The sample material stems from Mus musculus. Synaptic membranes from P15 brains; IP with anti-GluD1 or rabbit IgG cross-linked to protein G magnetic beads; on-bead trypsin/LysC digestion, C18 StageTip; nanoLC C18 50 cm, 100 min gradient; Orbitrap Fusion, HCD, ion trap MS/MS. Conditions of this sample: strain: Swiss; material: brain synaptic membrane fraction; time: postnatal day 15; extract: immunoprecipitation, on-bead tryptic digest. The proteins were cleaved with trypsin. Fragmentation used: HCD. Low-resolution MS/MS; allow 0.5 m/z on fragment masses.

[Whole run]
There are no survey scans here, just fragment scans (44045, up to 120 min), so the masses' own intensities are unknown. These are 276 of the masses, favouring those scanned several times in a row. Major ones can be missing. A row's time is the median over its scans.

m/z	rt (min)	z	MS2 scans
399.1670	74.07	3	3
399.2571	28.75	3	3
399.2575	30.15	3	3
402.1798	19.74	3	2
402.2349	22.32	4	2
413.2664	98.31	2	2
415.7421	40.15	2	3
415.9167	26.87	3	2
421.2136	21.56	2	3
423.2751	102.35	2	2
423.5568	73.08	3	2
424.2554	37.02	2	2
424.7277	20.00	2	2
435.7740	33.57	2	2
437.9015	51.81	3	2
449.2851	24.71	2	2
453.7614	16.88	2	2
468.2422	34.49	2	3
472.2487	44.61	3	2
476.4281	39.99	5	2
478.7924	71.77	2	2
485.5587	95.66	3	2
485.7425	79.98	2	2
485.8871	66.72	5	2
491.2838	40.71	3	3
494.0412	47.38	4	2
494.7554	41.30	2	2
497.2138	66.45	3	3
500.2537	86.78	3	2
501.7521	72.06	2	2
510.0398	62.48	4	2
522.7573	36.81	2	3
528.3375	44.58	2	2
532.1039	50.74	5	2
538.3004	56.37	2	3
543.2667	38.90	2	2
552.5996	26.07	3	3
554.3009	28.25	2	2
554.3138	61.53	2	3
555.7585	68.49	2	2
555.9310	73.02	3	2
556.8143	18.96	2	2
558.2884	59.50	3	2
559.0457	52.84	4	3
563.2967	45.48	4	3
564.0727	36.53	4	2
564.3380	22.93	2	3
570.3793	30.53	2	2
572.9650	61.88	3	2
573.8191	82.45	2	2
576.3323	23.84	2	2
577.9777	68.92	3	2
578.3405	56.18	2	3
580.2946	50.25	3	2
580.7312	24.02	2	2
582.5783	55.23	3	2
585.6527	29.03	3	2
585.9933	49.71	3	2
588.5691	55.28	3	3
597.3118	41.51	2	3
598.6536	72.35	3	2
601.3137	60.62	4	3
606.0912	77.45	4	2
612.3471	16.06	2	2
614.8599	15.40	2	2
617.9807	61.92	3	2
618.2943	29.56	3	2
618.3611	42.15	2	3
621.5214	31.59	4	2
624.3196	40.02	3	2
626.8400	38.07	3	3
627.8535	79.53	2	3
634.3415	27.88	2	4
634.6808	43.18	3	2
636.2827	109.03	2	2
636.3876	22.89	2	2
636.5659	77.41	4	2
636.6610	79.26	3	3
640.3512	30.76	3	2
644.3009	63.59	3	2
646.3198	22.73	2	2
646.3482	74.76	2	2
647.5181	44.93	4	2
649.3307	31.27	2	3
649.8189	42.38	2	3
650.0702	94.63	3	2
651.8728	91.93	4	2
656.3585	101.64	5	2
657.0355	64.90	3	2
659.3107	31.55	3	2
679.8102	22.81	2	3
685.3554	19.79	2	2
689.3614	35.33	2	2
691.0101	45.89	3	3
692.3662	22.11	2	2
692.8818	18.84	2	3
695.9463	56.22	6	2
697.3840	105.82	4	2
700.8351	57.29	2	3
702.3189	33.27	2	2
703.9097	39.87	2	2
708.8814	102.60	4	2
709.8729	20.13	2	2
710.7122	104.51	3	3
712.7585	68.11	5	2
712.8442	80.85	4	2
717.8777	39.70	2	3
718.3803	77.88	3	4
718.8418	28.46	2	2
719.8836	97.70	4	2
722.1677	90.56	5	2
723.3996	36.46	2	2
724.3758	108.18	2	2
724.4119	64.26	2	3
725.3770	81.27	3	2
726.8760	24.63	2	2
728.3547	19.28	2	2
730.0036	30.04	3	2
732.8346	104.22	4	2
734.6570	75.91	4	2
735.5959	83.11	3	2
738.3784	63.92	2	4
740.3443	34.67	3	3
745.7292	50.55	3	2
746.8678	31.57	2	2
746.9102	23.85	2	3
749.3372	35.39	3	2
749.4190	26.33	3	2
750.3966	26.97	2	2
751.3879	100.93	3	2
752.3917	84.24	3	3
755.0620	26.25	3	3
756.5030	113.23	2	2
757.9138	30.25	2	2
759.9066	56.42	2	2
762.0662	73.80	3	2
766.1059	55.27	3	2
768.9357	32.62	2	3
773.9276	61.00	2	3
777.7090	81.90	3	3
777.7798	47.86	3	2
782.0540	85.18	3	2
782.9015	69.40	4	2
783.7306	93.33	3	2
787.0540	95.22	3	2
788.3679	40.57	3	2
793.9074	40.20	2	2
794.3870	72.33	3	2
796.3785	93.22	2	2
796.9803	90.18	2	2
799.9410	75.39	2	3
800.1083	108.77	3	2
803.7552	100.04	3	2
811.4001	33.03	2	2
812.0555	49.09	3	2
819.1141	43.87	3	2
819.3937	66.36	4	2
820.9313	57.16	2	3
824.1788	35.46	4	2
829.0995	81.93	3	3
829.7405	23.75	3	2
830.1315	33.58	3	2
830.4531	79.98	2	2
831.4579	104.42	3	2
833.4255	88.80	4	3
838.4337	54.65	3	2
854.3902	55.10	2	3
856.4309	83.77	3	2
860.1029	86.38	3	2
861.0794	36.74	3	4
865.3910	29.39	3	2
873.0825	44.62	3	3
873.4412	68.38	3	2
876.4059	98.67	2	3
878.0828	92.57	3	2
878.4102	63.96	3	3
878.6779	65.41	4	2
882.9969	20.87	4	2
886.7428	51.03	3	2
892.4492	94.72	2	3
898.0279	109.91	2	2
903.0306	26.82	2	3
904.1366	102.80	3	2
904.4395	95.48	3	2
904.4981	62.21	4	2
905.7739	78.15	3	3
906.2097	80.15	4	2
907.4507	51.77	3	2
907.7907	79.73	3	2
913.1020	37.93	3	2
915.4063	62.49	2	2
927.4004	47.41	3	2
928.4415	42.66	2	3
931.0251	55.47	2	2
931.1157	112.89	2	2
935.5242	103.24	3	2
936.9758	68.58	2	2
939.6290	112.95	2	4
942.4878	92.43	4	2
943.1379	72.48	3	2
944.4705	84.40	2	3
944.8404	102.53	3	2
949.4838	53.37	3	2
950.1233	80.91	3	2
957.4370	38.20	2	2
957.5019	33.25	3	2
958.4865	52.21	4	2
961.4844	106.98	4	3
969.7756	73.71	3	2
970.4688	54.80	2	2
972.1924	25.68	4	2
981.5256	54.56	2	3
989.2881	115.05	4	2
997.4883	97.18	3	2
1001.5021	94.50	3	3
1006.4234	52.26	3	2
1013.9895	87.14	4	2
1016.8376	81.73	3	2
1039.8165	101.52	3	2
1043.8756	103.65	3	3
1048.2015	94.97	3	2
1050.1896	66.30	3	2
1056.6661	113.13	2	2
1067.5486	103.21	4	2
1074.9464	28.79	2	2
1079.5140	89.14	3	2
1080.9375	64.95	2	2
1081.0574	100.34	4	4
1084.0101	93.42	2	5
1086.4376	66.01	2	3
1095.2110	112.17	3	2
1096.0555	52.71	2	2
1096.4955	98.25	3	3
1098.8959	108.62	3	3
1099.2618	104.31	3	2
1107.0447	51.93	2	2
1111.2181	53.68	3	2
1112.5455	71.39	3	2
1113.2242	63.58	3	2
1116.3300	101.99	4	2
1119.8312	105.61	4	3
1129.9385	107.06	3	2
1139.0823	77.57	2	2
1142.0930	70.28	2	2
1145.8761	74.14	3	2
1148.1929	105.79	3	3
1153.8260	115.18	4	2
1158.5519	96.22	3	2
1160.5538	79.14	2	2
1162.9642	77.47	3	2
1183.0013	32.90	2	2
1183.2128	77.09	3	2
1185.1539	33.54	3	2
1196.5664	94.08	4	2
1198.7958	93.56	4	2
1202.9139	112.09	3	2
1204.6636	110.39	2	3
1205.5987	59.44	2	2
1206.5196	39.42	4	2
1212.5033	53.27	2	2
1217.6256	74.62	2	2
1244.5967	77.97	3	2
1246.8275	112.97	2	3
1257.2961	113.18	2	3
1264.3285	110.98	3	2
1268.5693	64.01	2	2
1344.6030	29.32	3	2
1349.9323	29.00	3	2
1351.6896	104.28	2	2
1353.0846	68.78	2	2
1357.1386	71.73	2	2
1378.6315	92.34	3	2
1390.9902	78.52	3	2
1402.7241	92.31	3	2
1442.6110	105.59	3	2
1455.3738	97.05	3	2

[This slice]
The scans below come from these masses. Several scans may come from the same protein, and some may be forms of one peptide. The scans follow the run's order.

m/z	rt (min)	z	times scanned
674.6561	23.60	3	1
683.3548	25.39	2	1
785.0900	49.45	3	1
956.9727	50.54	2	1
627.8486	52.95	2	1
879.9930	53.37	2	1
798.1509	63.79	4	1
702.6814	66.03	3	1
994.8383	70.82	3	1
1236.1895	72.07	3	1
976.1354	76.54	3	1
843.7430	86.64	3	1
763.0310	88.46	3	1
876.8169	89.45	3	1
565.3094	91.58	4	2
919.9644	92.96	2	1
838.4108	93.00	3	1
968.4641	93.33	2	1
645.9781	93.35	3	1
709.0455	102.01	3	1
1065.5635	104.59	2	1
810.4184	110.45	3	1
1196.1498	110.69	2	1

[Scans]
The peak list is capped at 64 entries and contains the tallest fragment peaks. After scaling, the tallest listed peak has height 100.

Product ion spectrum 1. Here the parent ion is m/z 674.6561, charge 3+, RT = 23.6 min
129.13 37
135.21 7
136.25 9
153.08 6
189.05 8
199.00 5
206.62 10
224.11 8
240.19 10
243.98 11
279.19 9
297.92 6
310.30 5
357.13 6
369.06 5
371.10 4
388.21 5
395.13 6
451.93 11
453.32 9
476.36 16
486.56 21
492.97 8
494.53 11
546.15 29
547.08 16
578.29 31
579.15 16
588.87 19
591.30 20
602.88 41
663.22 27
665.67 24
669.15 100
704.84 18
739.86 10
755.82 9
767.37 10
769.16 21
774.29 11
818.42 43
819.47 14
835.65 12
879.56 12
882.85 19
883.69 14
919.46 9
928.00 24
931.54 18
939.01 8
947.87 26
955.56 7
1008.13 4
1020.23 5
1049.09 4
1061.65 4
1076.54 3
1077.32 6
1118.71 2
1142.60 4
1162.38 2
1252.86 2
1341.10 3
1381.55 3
Candidates:
- KELDHEDSHLNLDETAR: 0.99
Matched peaks: {"240.19": "b2-18", "243.98": "b4^2+", "357.13": "y9^3+", "476.36": "y4", "486.56": "b4", "546.15": "b9^2+", "578.29": "y10^2+", "591.30": "y5", "602.88": "b10^2+", "669.15": "prec-18^3+", "769.16": "y13^2+", "774.29": "b13^2+", "818.42": "y7", "819.47": "y7 iso1", "882.85": "y15^2+", "931.54": "y8", "947.87": "y16^2+"}

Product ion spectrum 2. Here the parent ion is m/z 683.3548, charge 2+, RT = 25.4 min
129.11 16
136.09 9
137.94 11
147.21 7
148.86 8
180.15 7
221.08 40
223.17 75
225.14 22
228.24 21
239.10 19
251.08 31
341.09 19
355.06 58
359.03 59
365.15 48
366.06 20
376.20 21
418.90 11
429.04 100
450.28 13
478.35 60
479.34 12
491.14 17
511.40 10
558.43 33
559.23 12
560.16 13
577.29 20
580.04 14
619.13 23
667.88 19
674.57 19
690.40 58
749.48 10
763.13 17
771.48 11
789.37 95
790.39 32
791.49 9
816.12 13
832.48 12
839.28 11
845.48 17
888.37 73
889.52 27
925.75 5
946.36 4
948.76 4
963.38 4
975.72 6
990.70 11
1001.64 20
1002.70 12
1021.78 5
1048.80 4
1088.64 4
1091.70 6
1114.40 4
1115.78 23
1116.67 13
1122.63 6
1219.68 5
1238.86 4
Candidates:
- SYNLVVAKDGGDK: 0.99
Matched peaks: {"129.11": "y1-18", "136.09": "Y immonium", "147.21": "y1", "223.17": "a2", "251.08": "b2", "365.15": "b3", "376.20": "y4", "450.28": "a4", "478.35": "b4", "479.34": "b4 iso1", "491.14": "y5", "558.43": "y11^2+", "560.16": "b5-17", "577.29": "b5", "619.13": "y6", "674.57": "prec-18^2+", "690.40": "y7", "771.48": "y8-18", "789.37": "y8", "790.39": "y8 iso1", "888.37": "y9", "889.52": "y9 iso1", "990.70": "b9", "1001.64": "y10", "1002.70": "y10 iso1", "1115.78": "y11", "1116.67": "y11 iso1", "1219.68": "b12"}

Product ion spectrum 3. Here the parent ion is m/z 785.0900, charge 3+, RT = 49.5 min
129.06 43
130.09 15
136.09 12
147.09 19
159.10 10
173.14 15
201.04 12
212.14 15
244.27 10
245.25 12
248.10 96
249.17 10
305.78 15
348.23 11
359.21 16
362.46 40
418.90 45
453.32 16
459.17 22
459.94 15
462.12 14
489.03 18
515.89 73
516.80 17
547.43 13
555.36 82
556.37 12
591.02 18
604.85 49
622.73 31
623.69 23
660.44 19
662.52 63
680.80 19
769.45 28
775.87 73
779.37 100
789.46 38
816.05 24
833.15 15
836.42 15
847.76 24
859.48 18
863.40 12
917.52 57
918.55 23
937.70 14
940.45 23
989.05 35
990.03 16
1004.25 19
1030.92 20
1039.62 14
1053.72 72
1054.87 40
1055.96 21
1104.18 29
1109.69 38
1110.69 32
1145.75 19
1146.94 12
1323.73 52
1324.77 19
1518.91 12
Candidates:
- MRGHQLLSADVDIKELAVETK: 0.99
Matched peaks: {"129.06": "y1-18", "147.09": "y1", "173.14": "b3^2+", "248.10": "y2", "305.78": "b5^2+", "359.21": "y3-18", "362.46": "b6^2+", "418.90": "b7^2+", "459.17": "y4-17 or y8^2+", "462.12": "b8^2+", "515.89": "y9^2+", "547.43": "y5", "555.36": "b10^2+", "604.85": "b11^2+", "622.73": "y11^2+", "660.44": "y6", "662.52": "b12^2+", "680.80": "y12^2+", "779.37": "prec-18^3+", "789.46": "y7", "816.05": "y15^2+", "836.42": "b7", "847.76": "b15^2+", "917.52": "y8", "918.55": "y8 iso1", "989.05": "b18^2+", "1053.72": "b19^2+", "1104.18": "b20^2+", "1109.69": "b10", "1110.69": "b10 iso1", "1145.75": "y10", "1146.94": "y10 iso1", "1323.73": "b12", "1324.77": "b12 iso1"}

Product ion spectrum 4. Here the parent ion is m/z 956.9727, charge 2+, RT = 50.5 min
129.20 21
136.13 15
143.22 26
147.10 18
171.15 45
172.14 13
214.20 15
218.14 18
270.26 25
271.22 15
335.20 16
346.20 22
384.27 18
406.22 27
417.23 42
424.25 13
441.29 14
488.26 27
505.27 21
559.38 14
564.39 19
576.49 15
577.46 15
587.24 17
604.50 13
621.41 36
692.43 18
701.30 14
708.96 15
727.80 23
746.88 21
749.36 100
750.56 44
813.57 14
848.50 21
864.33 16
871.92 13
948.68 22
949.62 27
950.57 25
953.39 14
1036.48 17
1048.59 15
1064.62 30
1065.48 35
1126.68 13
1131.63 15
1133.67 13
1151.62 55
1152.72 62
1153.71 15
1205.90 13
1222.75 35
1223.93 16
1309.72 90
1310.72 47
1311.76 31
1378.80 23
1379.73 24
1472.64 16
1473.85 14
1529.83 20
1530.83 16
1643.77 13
Candidates:
- AVVNGYSASDTVGAGFAQAK: 0.99
Matched peaks: {"129.20": "y1-18", "136.13": "Y immonium", "143.22": "a2", "147.10": "y1", "171.15": "b2", "218.14": "y2", "270.26": "b3", "346.20": "y3", "384.27": "b4", "417.23": "y4", "424.25": "b5-17", "441.29": "b5", "564.39": "y5", "576.49": "y12^2+ or a6", "587.24": "b6-17", "604.50": "b6", "621.41": "y6", "692.43": "y7", "749.36": "y8", "750.56": "y8 iso1", "813.57": "y17-18^2+", "848.50": "y9", "871.92": "y18^2+", "949.62": "y10", "1048.59": "b11-17", "1064.62": "y11", "1065.48": "b11", "1133.67": "y12-18", "1151.62": "y12", "1222.75": "y13", "1223.93": "y13 iso1", "1309.72": "y14", "1310.72": "y14 iso1", "1472.64": "y15", "1529.83": "y16", "1530.83": "y16 iso1", "1643.77": "y17"}

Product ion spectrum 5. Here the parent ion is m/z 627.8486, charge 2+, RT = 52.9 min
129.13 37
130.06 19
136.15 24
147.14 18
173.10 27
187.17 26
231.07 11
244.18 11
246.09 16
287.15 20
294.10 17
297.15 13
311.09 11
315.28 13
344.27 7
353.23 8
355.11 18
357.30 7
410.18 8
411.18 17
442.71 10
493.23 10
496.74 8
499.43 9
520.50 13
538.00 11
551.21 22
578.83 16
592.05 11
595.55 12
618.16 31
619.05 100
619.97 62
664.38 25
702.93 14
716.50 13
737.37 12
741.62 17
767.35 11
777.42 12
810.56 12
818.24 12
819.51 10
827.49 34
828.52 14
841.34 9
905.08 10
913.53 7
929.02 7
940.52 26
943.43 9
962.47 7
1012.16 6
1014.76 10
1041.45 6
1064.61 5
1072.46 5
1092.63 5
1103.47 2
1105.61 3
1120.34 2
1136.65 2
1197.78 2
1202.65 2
Candidates:
- QWLYLEKFK: 0.99
Matched peaks: {"129.13": "y1-18", "136.15": "Y immonium", "147.14": "y1", "287.15": "a2", "294.10": "y2", "297.15": "b2-18", "410.18": "b3-18", "411.18": "b3-17", "551.21": "y4", "619.05": "prec-18^2+", "664.38": "y5", "827.49": "y6", "828.52": "y6 iso1", "940.52": "y7", "943.43": "b7-18"}

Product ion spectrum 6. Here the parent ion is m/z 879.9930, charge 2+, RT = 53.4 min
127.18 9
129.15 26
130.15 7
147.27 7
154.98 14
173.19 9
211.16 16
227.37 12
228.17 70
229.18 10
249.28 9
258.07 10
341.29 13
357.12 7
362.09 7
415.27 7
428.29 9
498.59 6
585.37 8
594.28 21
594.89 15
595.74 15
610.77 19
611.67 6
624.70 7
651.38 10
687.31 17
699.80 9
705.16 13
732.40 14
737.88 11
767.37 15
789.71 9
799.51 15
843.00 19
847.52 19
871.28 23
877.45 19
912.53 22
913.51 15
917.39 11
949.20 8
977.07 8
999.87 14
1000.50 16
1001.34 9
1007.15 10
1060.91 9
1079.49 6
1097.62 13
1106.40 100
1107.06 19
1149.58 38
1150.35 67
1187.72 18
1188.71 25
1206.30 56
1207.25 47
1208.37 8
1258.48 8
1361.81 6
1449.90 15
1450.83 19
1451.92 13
Candidates:
- IRMGLEVIPVTSTTNK: 0.90
Matched peaks: {"129.15": "y1-18", "147.27": "y1", "362.09": "y3", "415.27": "y8-18^2+", "594.89": "y11^2+", "651.38": "y6", "732.40": "y7-18", "799.51": "b7", "847.52": "y8", "871.28": "prec-18^2+", "912.53": "b8", "913.51": "b8 iso1", "1188.71": "y11"}

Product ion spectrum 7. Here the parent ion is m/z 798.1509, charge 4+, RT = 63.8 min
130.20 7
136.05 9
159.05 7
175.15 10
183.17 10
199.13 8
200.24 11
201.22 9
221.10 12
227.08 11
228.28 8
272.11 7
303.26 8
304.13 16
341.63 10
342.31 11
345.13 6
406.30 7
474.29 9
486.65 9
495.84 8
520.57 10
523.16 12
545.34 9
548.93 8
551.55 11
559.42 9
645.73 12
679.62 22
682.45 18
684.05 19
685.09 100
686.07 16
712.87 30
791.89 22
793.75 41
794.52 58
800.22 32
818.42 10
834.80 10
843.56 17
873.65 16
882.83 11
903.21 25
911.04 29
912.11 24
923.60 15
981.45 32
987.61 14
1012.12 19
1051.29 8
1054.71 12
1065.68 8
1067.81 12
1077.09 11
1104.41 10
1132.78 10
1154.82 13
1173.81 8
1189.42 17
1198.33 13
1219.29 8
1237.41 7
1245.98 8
Candidates:
- RSDSSTYELDTIQQHQAFLSSLHASVLR: 0.98
Matched peaks: {"136.05": "Y immonium", "175.15": "y1", "227.08": "b2-17", "474.29": "y4", "520.57": "b9^2+", "545.34": "y5", "679.62": "y18^3+", "682.45": "y6", "685.09": "b12^2+", "793.75": "prec-18^4+", "981.45": "b17^2+", "1012.12": "y27^3+", "1054.71": "b18^2+", "1065.68": "y10-17", "1132.78": "y20^2+", "1154.82": "b20^2+", "1198.33": "b21^2+", "1237.41": "b11-18"}

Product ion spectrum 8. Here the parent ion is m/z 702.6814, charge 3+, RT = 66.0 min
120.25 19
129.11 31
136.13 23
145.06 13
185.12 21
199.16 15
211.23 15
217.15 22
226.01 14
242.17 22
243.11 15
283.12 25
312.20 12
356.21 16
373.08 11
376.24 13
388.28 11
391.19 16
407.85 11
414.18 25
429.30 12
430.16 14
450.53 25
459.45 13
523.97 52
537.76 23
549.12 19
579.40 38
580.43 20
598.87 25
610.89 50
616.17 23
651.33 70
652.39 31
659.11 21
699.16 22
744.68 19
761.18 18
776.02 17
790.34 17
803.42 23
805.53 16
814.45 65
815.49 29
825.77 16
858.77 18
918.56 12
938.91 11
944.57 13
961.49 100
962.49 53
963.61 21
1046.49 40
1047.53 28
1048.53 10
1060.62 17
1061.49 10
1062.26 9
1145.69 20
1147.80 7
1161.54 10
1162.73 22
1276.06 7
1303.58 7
Candidates:
- KTSNPQFNEVFYFEVTR: 0.99
Matched peaks: {"136.13": "Y immonium", "407.85": "y6^2+", "414.18": "b4-17", "459.45": "b8^2+", "523.97": "b9^2+", "651.33": "y5", "790.34": "y12^2+", "803.42": "b7", "814.45": "y6", "815.49": "y6 iso1", "938.91": "y15^2+", "961.49": "y7", "962.49": "y7 iso1", "1046.49": "b9", "1047.53": "b9 iso1", "1060.62": "y8", "1061.49": "y8 iso1", "1145.69": "b10", "1303.58": "y10"}

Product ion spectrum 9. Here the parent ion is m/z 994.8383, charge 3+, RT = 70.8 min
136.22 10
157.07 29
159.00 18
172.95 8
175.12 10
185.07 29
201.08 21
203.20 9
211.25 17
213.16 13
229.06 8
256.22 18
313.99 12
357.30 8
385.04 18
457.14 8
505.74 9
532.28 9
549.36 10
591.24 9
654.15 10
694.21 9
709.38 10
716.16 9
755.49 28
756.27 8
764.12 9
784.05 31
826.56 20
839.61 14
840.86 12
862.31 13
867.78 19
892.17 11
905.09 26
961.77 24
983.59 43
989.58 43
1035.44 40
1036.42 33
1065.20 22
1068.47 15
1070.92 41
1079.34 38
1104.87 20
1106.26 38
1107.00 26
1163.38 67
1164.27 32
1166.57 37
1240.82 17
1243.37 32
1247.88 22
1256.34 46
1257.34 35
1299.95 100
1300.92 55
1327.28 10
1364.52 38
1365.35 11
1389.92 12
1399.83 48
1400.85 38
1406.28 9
Candidates:
- ALAESWNAAFLESSAKENQTAVDVFKR: 0.99
Matched peaks: {"157.07": "a2 or y1-18", "159.00": "W immonium", "175.12": "y1", "185.07": "b2", "256.22": "b3", "357.30": "a4", "385.04": "b4", "532.28": "y4-17 or y9^2+", "549.36": "y4", "654.15": "y11^2+", "840.86": "y15^2+", "905.09": "y16^2+", "961.77": "y17^2+", "1035.44": "y18^2+", "1070.92": "y19^2+", "1106.26": "y20^2+", "1163.38": "y21^2+", "1256.34": "y22^2+", "1299.95": "y23^2+", "1364.52": "y24^2+", "1399.83": "y25^2+"}

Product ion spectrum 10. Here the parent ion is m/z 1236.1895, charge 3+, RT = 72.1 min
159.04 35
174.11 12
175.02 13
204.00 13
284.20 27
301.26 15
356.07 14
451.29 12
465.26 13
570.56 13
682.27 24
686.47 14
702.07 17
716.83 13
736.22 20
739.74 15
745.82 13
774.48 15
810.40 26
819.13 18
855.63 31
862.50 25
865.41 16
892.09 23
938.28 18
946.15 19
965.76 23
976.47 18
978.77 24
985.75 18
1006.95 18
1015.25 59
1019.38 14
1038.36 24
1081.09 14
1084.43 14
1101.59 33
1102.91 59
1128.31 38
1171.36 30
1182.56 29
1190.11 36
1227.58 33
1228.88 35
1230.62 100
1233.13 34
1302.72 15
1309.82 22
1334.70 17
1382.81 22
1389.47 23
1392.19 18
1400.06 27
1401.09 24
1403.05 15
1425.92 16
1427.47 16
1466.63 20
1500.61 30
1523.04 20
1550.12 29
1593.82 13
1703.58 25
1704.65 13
Candidates:
- WNSN[+0.9840]DLMDKMESPEPEESQDEIYQQSGSEFR: 0.30
- WNSNDLMDKMESPEPEESQDEIYQQSGSEFR isolated at M+1: 0.30
- WNSNDLMDKMESPEPEESQ[+0.9840]DEIYQQSGSEFR: 0.15
Matched peaks under the best match: {"159.04": "W immonium", "175.02": "y1", "284.20": "b2-17", "301.26": "b2", "451.29": "y3", "682.27": "y6", "810.40": "y7", "862.50": "b7", "938.28": "y8", "1015.25": "y17^2+", "1101.59": "y9", "1128.31": "y19^2+", "1182.56": "b20^2+", "1230.62": "prec-18^3+", "1593.82": "y27-18^2+"}

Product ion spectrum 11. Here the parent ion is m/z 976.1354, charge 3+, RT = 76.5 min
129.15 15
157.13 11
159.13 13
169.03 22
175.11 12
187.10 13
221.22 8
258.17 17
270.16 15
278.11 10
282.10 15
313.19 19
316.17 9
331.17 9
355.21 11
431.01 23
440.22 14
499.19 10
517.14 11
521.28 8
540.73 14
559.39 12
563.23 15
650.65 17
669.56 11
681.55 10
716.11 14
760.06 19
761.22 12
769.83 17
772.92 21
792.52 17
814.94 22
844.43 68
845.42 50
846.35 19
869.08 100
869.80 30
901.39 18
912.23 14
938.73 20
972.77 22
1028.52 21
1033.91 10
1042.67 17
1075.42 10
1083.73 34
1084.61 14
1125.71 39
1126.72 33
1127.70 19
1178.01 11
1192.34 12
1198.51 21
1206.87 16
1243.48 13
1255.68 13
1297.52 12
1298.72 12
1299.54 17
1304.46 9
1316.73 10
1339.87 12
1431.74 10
Candidates:
- TTQWEDPRTQGMIQEPALPPGWEMK: 0.90
Matched peaks: {"129.15": "y1-18", "159.13": "W immonium", "175.11": "a2", "278.11": "y2", "313.19": "b3-18", "331.17": "b3", "517.14": "b4", "772.92": "b13^2+", "844.43": "y7", "901.39": "b15^2+", "1028.52": "y9", "1083.73": "y19^2+", "1125.71": "y10", "1126.72": "y10 iso1", "1243.48": "b10", "1431.74": "b12"}

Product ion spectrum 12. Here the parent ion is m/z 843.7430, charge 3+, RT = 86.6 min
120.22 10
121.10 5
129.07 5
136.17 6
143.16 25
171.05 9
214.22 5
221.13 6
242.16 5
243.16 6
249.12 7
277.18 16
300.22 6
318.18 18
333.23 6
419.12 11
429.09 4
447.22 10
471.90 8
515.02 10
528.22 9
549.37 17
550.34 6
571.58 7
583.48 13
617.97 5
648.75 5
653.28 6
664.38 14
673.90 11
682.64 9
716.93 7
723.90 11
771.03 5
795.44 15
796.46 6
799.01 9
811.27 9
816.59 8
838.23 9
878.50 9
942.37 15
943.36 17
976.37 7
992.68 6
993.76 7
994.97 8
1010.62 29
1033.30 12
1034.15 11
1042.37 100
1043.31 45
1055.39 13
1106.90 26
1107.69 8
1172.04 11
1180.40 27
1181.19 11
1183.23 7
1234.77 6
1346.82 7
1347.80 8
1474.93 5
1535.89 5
Candidates:
- GIFEPFGRIESIQLM[+15.9949]MDSETGR: 0.65
- GIFEPFGRIESIQLMM[+15.9949]DSETGR: 0.35
The site of the modification is ambiguous.
Matched peaks under the best match: {"120.22": "F immonium", "143.16": "a2", "171.05": "b2", "214.22": "y2-18", "300.22": "b3-18", "318.18": "b3", "333.23": "y3", "429.09": "b4-18", "447.22": "b4", "471.90": "y8^2+", "528.22": "y9^2+", "549.37": "y5", "550.34": "y5 iso1", "648.75": "y11^2+", "664.38": "y6", "673.90": "b12^2+", "795.44": "y7", "796.46": "y7 iso1", "942.37": "y8", "993.76": "y17^2+", "1042.37": "y18^2+", "1055.39": "y9", "1106.90": "y19^2+", "1180.40": "y20^2+", "1346.82": "b12", "1474.93": "b13"}

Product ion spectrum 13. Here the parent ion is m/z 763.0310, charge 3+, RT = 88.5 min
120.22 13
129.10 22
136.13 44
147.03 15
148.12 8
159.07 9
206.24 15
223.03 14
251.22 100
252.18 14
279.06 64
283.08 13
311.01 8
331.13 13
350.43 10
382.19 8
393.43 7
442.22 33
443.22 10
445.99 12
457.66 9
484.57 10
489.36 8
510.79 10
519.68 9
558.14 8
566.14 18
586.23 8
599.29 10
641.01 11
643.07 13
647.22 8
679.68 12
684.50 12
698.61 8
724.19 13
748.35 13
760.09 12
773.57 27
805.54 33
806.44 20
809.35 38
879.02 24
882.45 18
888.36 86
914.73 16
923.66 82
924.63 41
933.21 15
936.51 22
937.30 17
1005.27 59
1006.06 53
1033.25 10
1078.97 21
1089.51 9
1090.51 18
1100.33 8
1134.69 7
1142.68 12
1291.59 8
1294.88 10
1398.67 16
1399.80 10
Candidates:
- MFYAGTAFSDFLMGSSKDLAK: 0.99
Matched peaks: {"120.22": "F immonium", "129.10": "y1-18", "136.13": "Y immonium", "147.03": "y1", "251.22": "a2", "279.06": "b2", "331.13": "y3 or y6^2+", "442.22": "b3", "443.22": "b3 iso1", "599.29": "y11^2+", "647.22": "y12-18^2+", "748.35": "y7", "773.57": "y14^2+", "805.54": "y8", "806.44": "y8 iso1", "809.35": "y15^2+", "879.02": "y17-18^2+", "888.36": "y17^2+", "923.66": "y18^2+", "936.51": "y9", "1005.27": "y19^2+", "1078.97": "y20^2+", "1398.67": "y13", "1399.80": "y13 iso1"}

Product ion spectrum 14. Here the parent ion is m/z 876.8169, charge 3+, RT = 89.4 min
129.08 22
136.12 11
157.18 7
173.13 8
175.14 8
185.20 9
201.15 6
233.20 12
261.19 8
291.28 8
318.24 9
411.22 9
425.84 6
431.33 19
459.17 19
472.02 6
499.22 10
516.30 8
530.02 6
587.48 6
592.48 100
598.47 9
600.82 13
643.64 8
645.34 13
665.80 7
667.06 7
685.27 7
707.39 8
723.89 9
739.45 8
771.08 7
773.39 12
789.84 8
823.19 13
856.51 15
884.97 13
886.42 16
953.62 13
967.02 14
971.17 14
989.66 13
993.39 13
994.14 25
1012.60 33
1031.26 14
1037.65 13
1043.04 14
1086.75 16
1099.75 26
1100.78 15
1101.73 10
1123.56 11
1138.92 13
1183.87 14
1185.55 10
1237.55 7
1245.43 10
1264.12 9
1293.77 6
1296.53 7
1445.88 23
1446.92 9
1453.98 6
Candidates:
- LFGLLVKDIEAMDPSILKGEPASGK: 0.98
Matched peaks: {"129.08": "y1-18", "233.20": "a2", "261.19": "b2", "291.28": "y3", "318.24": "b3", "431.33": "b4", "459.17": "y5", "516.30": "a5", "592.48": "y12^2+", "600.82": "b11^2+", "643.64": "b6", "645.34": "y7", "665.80": "b12^2+", "773.39": "y8", "886.42": "y9 or b8", "1043.04": "y20^2+", "1086.75": "y11", "1099.75": "y21^2+", "1183.87": "y12", "1445.88": "b13", "1446.92": "b13 iso1"}

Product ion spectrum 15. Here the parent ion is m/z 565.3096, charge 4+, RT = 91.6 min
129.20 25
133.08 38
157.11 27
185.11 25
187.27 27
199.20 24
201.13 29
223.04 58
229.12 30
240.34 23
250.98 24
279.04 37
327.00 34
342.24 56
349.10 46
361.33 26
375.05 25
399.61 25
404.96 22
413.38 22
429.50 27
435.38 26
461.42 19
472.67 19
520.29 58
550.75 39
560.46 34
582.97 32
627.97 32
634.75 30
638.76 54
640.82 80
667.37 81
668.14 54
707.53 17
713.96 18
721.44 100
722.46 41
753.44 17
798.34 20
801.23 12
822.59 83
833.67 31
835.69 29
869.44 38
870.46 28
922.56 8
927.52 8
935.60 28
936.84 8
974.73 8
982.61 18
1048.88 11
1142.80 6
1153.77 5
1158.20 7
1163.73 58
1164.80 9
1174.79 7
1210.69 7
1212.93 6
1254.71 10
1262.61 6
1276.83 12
Candidates:
- KEVYFMAIIDILTPYDAKK: 0.99
Matched peaks: {"361.33": "y6^2+", "399.61": "b6^2+", "435.38": "b7^2+", "461.42": "y4", "520.29": "b4", "634.75": "y16^3+", "638.76": "y11^2+", "667.37": "b5", "721.44": "y6", "722.46": "y6 iso1", "798.34": "b6", "822.59": "y7", "869.44": "b7", "935.60": "y8", "982.61": "b8", "1163.73": "y10", "1164.80": "y10 iso1", "1210.69": "b10", "1276.83": "y11"}

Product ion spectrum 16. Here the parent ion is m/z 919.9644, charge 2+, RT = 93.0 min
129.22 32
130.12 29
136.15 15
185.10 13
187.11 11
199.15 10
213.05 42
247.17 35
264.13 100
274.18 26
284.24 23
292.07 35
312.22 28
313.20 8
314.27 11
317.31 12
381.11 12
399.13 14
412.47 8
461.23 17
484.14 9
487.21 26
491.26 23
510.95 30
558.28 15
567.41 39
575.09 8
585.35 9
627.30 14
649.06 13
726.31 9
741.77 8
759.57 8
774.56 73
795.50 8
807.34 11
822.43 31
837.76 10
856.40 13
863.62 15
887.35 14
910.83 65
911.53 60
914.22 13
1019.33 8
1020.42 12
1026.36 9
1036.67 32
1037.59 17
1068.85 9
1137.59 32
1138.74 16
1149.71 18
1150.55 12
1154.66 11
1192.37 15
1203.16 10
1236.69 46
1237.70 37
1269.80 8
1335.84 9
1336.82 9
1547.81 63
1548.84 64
Candidates:
- QYPDVSLDVSMLSSLGK: 0.99
Matched peaks: {"136.15": "Y immonium", "187.11": "y2-17", "264.13": "a2", "274.18": "b2-18", "292.07": "b2", "317.31": "y3", "461.23": "y9^2+", "487.21": "b4-17", "491.26": "y5", "585.35": "b5-18", "774.56": "y15^2+", "822.43": "y8", "856.40": "y16^2+", "910.83": "prec-18^2+", "1019.33": "y10-17", "1036.67": "y10", "1037.59": "y10 iso1", "1149.71": "y11", "1150.55": "y11 iso1", "1236.69": "y12", "1237.70": "y12 iso1", "1335.84": "y13", "1336.82": "y13 iso1", "1547.81": "y15", "1548.84": "y15 iso1"}

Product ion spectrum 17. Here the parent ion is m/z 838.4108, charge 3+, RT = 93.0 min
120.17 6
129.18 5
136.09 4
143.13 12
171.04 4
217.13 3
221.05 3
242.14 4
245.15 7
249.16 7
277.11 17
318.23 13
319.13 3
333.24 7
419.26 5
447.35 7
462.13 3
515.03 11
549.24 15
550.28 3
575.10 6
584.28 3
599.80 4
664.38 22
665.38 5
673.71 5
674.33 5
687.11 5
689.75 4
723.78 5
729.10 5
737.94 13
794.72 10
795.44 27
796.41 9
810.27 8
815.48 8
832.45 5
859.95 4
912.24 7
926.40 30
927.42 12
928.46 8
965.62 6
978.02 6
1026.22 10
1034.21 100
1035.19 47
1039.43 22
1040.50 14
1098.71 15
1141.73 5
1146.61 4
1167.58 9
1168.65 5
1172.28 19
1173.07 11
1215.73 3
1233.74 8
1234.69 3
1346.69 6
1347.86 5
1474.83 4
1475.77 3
Candidates:
- GIFEPFGRIESIQLMMDSETGR: 0.99
Matched peaks: {"120.17": "F immonium", "143.13": "a2", "171.04": "b2", "318.23": "b3", "333.24": "y3", "419.26": "a4", "447.35": "b4", "462.13": "y4", "549.24": "y5", "550.28": "y5 iso1", "584.28": "y10^2+", "664.38": "y6", "665.38": "y6 iso1", "729.10": "b13-18^2+", "737.94": "b13^2+", "794.72": "b14^2+", "795.44": "y7", "796.41": "y7 iso1", "859.95": "b15^2+", "912.24": "y16^2+", "926.40": "y8", "927.42": "y8 iso1", "1034.21": "y18^2+", "1039.43": "y9", "1040.50": "y9 iso1", "1098.71": "y19^2+", "1141.73": "b20^2+", "1146.61": "b10", "1167.58": "y10", "1168.65": "y10 iso1", "1172.28": "y20^2+", "1215.73": "b11-18", "1233.74": "b11", "1234.69": "b11 iso1", "1346.69": "b12", "1347.86": "b12 iso1", "1474.83": "b13", "1475.77": "b13 iso1"}

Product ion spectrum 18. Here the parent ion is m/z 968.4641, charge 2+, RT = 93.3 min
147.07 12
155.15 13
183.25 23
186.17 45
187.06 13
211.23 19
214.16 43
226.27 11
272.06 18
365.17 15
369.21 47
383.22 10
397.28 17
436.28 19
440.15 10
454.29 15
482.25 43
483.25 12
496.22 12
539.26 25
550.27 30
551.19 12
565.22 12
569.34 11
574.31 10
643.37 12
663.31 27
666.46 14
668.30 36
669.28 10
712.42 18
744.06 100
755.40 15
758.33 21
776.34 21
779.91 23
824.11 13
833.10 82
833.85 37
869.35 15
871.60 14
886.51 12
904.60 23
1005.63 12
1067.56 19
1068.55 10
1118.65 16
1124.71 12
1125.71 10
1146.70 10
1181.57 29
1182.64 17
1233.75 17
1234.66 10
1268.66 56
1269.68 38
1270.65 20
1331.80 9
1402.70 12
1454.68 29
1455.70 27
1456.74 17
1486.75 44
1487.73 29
Candidates:
- VGDPLGESGGPVLDFMSMK: 0.99
Matched peaks: {"147.07": "y1", "272.06": "b3", "365.17": "y3", "369.21": "b4", "454.29": "a5", "482.25": "b5", "483.25": "b5 iso1", "496.22": "y4", "539.26": "b6", "643.37": "y5", "668.30": "b7", "669.28": "b7 iso1", "755.40": "b8", "758.33": "y6", "833.10": "y16^2+", "869.35": "b10", "1067.56": "y9", "1068.55": "y9 iso1", "1181.57": "y11", "1182.64": "y11 iso1", "1268.66": "y12", "1269.68": "y12 iso1", "1454.68": "y14", "1455.70": "y14 iso1"}

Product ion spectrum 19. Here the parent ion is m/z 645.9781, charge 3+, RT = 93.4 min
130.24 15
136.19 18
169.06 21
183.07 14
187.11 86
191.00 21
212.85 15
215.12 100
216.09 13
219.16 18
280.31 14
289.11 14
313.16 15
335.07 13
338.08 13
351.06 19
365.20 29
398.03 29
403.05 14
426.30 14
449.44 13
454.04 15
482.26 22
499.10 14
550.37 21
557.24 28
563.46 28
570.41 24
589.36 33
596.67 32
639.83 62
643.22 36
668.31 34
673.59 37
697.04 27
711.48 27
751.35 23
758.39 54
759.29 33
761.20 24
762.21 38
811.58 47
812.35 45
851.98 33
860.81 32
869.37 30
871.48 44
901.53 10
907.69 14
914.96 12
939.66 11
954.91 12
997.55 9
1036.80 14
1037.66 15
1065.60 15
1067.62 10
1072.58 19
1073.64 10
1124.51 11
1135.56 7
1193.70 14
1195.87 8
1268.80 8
The same neutral mass as scan 18, in a different charge state and at about the same time. The peaks in common include scan 18's b5, b7, b10, y3, y5, y6, y9 and y12.
Candidates:
- VGDPLGESGGPVLDFMSMK: 0.90
Matched peaks: {"183.07": "y3^2+", "351.06": "b4-18", "365.20": "y3", "426.30": "b10-18^2+", "482.26": "b5", "643.22": "y5", "668.31": "b7", "758.39": "y6", "759.29": "y6 iso1", "869.37": "b10", "871.48": "y7", "1065.60": "b12", "1067.62": "y9", "1124.51": "y10", "1268.80": "y12"}

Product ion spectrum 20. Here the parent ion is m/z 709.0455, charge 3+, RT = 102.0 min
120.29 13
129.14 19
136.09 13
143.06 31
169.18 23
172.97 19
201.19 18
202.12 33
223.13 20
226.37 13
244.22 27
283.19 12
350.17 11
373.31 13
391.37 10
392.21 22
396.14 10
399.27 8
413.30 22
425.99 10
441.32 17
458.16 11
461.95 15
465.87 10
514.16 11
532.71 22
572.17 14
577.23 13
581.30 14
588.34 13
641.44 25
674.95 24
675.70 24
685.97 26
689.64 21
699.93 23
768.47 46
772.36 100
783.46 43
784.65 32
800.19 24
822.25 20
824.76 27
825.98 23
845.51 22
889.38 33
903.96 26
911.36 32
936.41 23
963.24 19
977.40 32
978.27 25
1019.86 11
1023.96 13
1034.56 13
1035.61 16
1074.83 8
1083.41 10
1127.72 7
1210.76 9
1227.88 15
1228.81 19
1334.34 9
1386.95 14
Candidates: unknown

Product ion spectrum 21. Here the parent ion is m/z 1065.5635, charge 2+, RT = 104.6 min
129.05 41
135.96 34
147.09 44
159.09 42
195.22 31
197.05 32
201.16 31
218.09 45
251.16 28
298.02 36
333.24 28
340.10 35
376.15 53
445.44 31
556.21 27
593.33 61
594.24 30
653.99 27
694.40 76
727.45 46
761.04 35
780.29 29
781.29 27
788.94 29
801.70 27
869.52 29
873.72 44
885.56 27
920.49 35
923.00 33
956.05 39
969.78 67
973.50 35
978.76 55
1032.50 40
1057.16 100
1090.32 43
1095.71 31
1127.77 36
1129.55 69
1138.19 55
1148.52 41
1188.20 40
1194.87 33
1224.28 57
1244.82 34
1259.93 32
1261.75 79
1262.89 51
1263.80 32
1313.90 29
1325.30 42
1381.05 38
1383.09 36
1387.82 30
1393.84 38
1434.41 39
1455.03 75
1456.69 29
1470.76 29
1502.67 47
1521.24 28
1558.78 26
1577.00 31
Against scan 15, this peptide measures about 128.10 Da lighter. The peaks in common include scan 15's b7. Moved by the same mass: that scan's y4 to 333.24 (y3 here), y6 to 593.33 (y5 here), y7 to 694.40 (y6 here), y11 to 1148.52 (y10 here).
Candidates:
- KEVYFMAIIDILTPYDAK: 0.99
Matched peaks: {"129.05": "y1-18", "135.96": "Y immonium", "147.09": "y1", "218.09": "y2", "333.24": "y3", "593.33": "y5", "594.24": "y5 iso1", "694.40": "y6", "780.29": "b6-18", "869.52": "b7", "920.49": "y8", "1095.71": "b9", "1148.52": "y10", "1261.75": "y11", "1262.89": "y11 iso1"}

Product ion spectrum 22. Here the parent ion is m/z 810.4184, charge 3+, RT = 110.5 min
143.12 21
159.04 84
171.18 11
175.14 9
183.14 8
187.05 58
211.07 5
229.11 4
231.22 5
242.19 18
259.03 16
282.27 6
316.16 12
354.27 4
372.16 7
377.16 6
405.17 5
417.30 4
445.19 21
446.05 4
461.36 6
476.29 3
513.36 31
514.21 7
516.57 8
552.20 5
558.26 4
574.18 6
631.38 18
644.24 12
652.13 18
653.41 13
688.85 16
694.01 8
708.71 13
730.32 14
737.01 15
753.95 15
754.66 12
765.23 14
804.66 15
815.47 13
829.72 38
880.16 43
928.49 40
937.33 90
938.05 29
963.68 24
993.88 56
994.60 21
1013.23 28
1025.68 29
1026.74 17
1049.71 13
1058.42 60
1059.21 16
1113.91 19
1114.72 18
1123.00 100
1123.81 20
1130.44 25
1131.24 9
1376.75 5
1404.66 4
Candidates:
- GIAYVEFVDVSSVPLAIGLTGQR plus a calcium ion in place of two protons (+37.947 Da), site not determined: 0.90
Matched peaks: {"143.12": "a2", "171.18": "b2", "175.14": "y1", "231.22": "y4^2+", "242.19": "b3", "316.16": "y6^2+", "377.16": "a4", "405.17": "b4", "461.36": "y4", "476.29": "a5", "513.36": "y10^2+", "574.18": "y5", "631.38": "y6", "644.24": "b12-18^2+", "653.41": "b12^2+ or b6-18", "694.01": "b13-18^2+", "804.66": "prec-18^3+", "815.47": "y8", "880.16": "y17^2+", "928.49": "y9 or b18^2+", "963.68": "y18^2+", "1013.23": "y19^2+", "1025.68": "y10", "1026.74": "y10 iso1", "1130.44": "y21^2+", "1404.66": "b13"}

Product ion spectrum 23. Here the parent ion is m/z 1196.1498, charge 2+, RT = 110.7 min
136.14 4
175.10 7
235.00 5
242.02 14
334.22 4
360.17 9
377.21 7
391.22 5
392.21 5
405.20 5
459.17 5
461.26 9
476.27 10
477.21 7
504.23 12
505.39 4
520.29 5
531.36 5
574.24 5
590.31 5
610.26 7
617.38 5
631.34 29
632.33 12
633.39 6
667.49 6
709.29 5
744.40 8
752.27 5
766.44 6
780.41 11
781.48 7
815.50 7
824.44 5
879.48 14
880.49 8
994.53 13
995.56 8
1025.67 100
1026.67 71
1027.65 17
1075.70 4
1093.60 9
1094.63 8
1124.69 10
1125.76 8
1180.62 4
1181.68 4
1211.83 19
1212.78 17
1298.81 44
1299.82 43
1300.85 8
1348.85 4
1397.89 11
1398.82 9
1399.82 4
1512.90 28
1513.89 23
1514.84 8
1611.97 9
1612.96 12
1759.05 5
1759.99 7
Against scan 22, the neutral mass is about 37.95 Da lighter. Shared peaks include that scan's b3, b4, y1, y4, y5, y6, y8 and y10.
Candidates:
- GIAYVEFVDVSSVPLAIGLTGQR: 0.99
Matched peaks: {"136.14": "Y immonium", "175.10": "y1", "242.02": "b3", "360.17": "y3", "377.21": "a4", "405.20": "b4", "461.26": "y4", "476.27": "a5", "504.23": "b5", "505.39": "b5 iso1", "574.24": "y5", "631.34": "y6", "632.33": "y6 iso1", "633.39": "b6", "744.40": "y7", "780.41": "b7", "781.48": "b7 iso1", "815.50": "y8", "879.48": "b8", "880.49": "b8 iso1", "994.53": "b9", "995.56": "b9 iso1", "1025.67": "y10", "1026.67": "y10 iso1", "1093.60": "b10", "1094.63": "b10 iso1", "1124.69": "y11", "1125.76": "y11 iso1", "1180.62": "b11", "1211.83": "y12", "1212.78": "y12 iso1", "1298.81": "y13", "1299.82": "y13 iso1", "1348.85": "b13-18", "1397.89": "y14", "1398.82": "y14 iso1", "1512.90": "y15", "1513.89": "y15 iso1", "1611.97": "y16", "1759.05": "y17"}

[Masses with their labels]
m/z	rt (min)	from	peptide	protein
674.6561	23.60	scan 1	KELDHEDSHLNLDETAR	Brd9
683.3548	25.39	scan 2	SYNLVVAKDGGDK	Epb41l2
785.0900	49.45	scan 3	MRGHQLLSADVDIKELAVETK	Nsf
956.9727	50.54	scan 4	AVVNGYSASDTVGAGFAQAK	Hspa12a
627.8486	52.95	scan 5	QWLYLEKFK	Hspa12a
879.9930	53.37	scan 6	IRMGLEVIPVTSTTNK	Fip1l1
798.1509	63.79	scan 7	RSDSSTYELDTIQQHQAFLSSLHASVLR	Pitpnm2
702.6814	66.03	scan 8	KTSNPQFNEVFYFEVTR	Rasa2
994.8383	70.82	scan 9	ALAESWNAAFLESSAKENQTAVDVFKR	Rheb
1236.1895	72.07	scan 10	WNSN[+0.9840]DLMDKMESPEPEESQDEIYQQSGSEFR (only a guess)	Pitpnm2, if the peptide is right
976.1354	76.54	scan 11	TTQWEDPRTQGMIQEPALPPGWEMK	Wwp2
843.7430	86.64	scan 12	GIFEPFGRIESIQLM[+15.9949]MDSETGR (site uncertain)	Rbm39
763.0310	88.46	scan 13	MFYAGTAFSDFLMGSSKDLAK	Dgkz
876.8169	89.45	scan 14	LFGLLVKDIEAMDPSILKGEPASGK	Nsf
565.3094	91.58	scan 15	KEVYFMAIIDILTPYDAKK	Pip4k2b
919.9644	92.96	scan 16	QYPDVSLDVSMLSSLGK	Brd9
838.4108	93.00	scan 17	GIFEPFGRIESIQLMMDSETGR	Rbm39
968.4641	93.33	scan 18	VGDPLGESGGPVLDFMSMK	Brd9
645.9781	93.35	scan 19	VGDPLGESGGPVLDFMSMK	Brd9
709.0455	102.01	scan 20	unlabelled	-
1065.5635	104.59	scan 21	KEVYFMAIIDILTPYDAK	Pip4k2b
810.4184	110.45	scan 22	GIAYVEFVDVSSVPLAIGLTGQR with a calcium ion in place of two protons (+37.947 Da) (unlocalised)	Rbm39
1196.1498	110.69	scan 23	GIAYVEFVDVSSVPLAIGLTGQR	Rbm39

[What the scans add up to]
- Scans 1, 16, 18 and 19: 3 peptides of Bromodomain-containing protein 9 (Brd9, Q3UQU0). These scans cover residues 474-509 and 512-528 of its 596 residues.
- Scans 3 and 14: 2 peptides of Vesicle-fusing ATPase (Nsf, P46460). These scans cover residues 144-168 and 414-434 of its 744 residues.
- Scans 4 and 5: 2 peptides of Heat shock 70 kDa protein 12A (Hspa12a, Q8K0U4). These scans cover residues 132-140 and 261-280 of its 675 residues.
- Scans 12, 17, 22 and 23: 2 peptides of RNA-binding protein 39 (Rbm39, Q8VH51). These scans cover residues 195-217 and 268-289 of its 530 residues.
- Scans 15 and 21: 2 peptides of Phosphatidylinositol 5-phosphate 4-kinase type-2 beta (Pip4k2b, Q80XI4). These scans cover residues 360-378 of its 416 residues.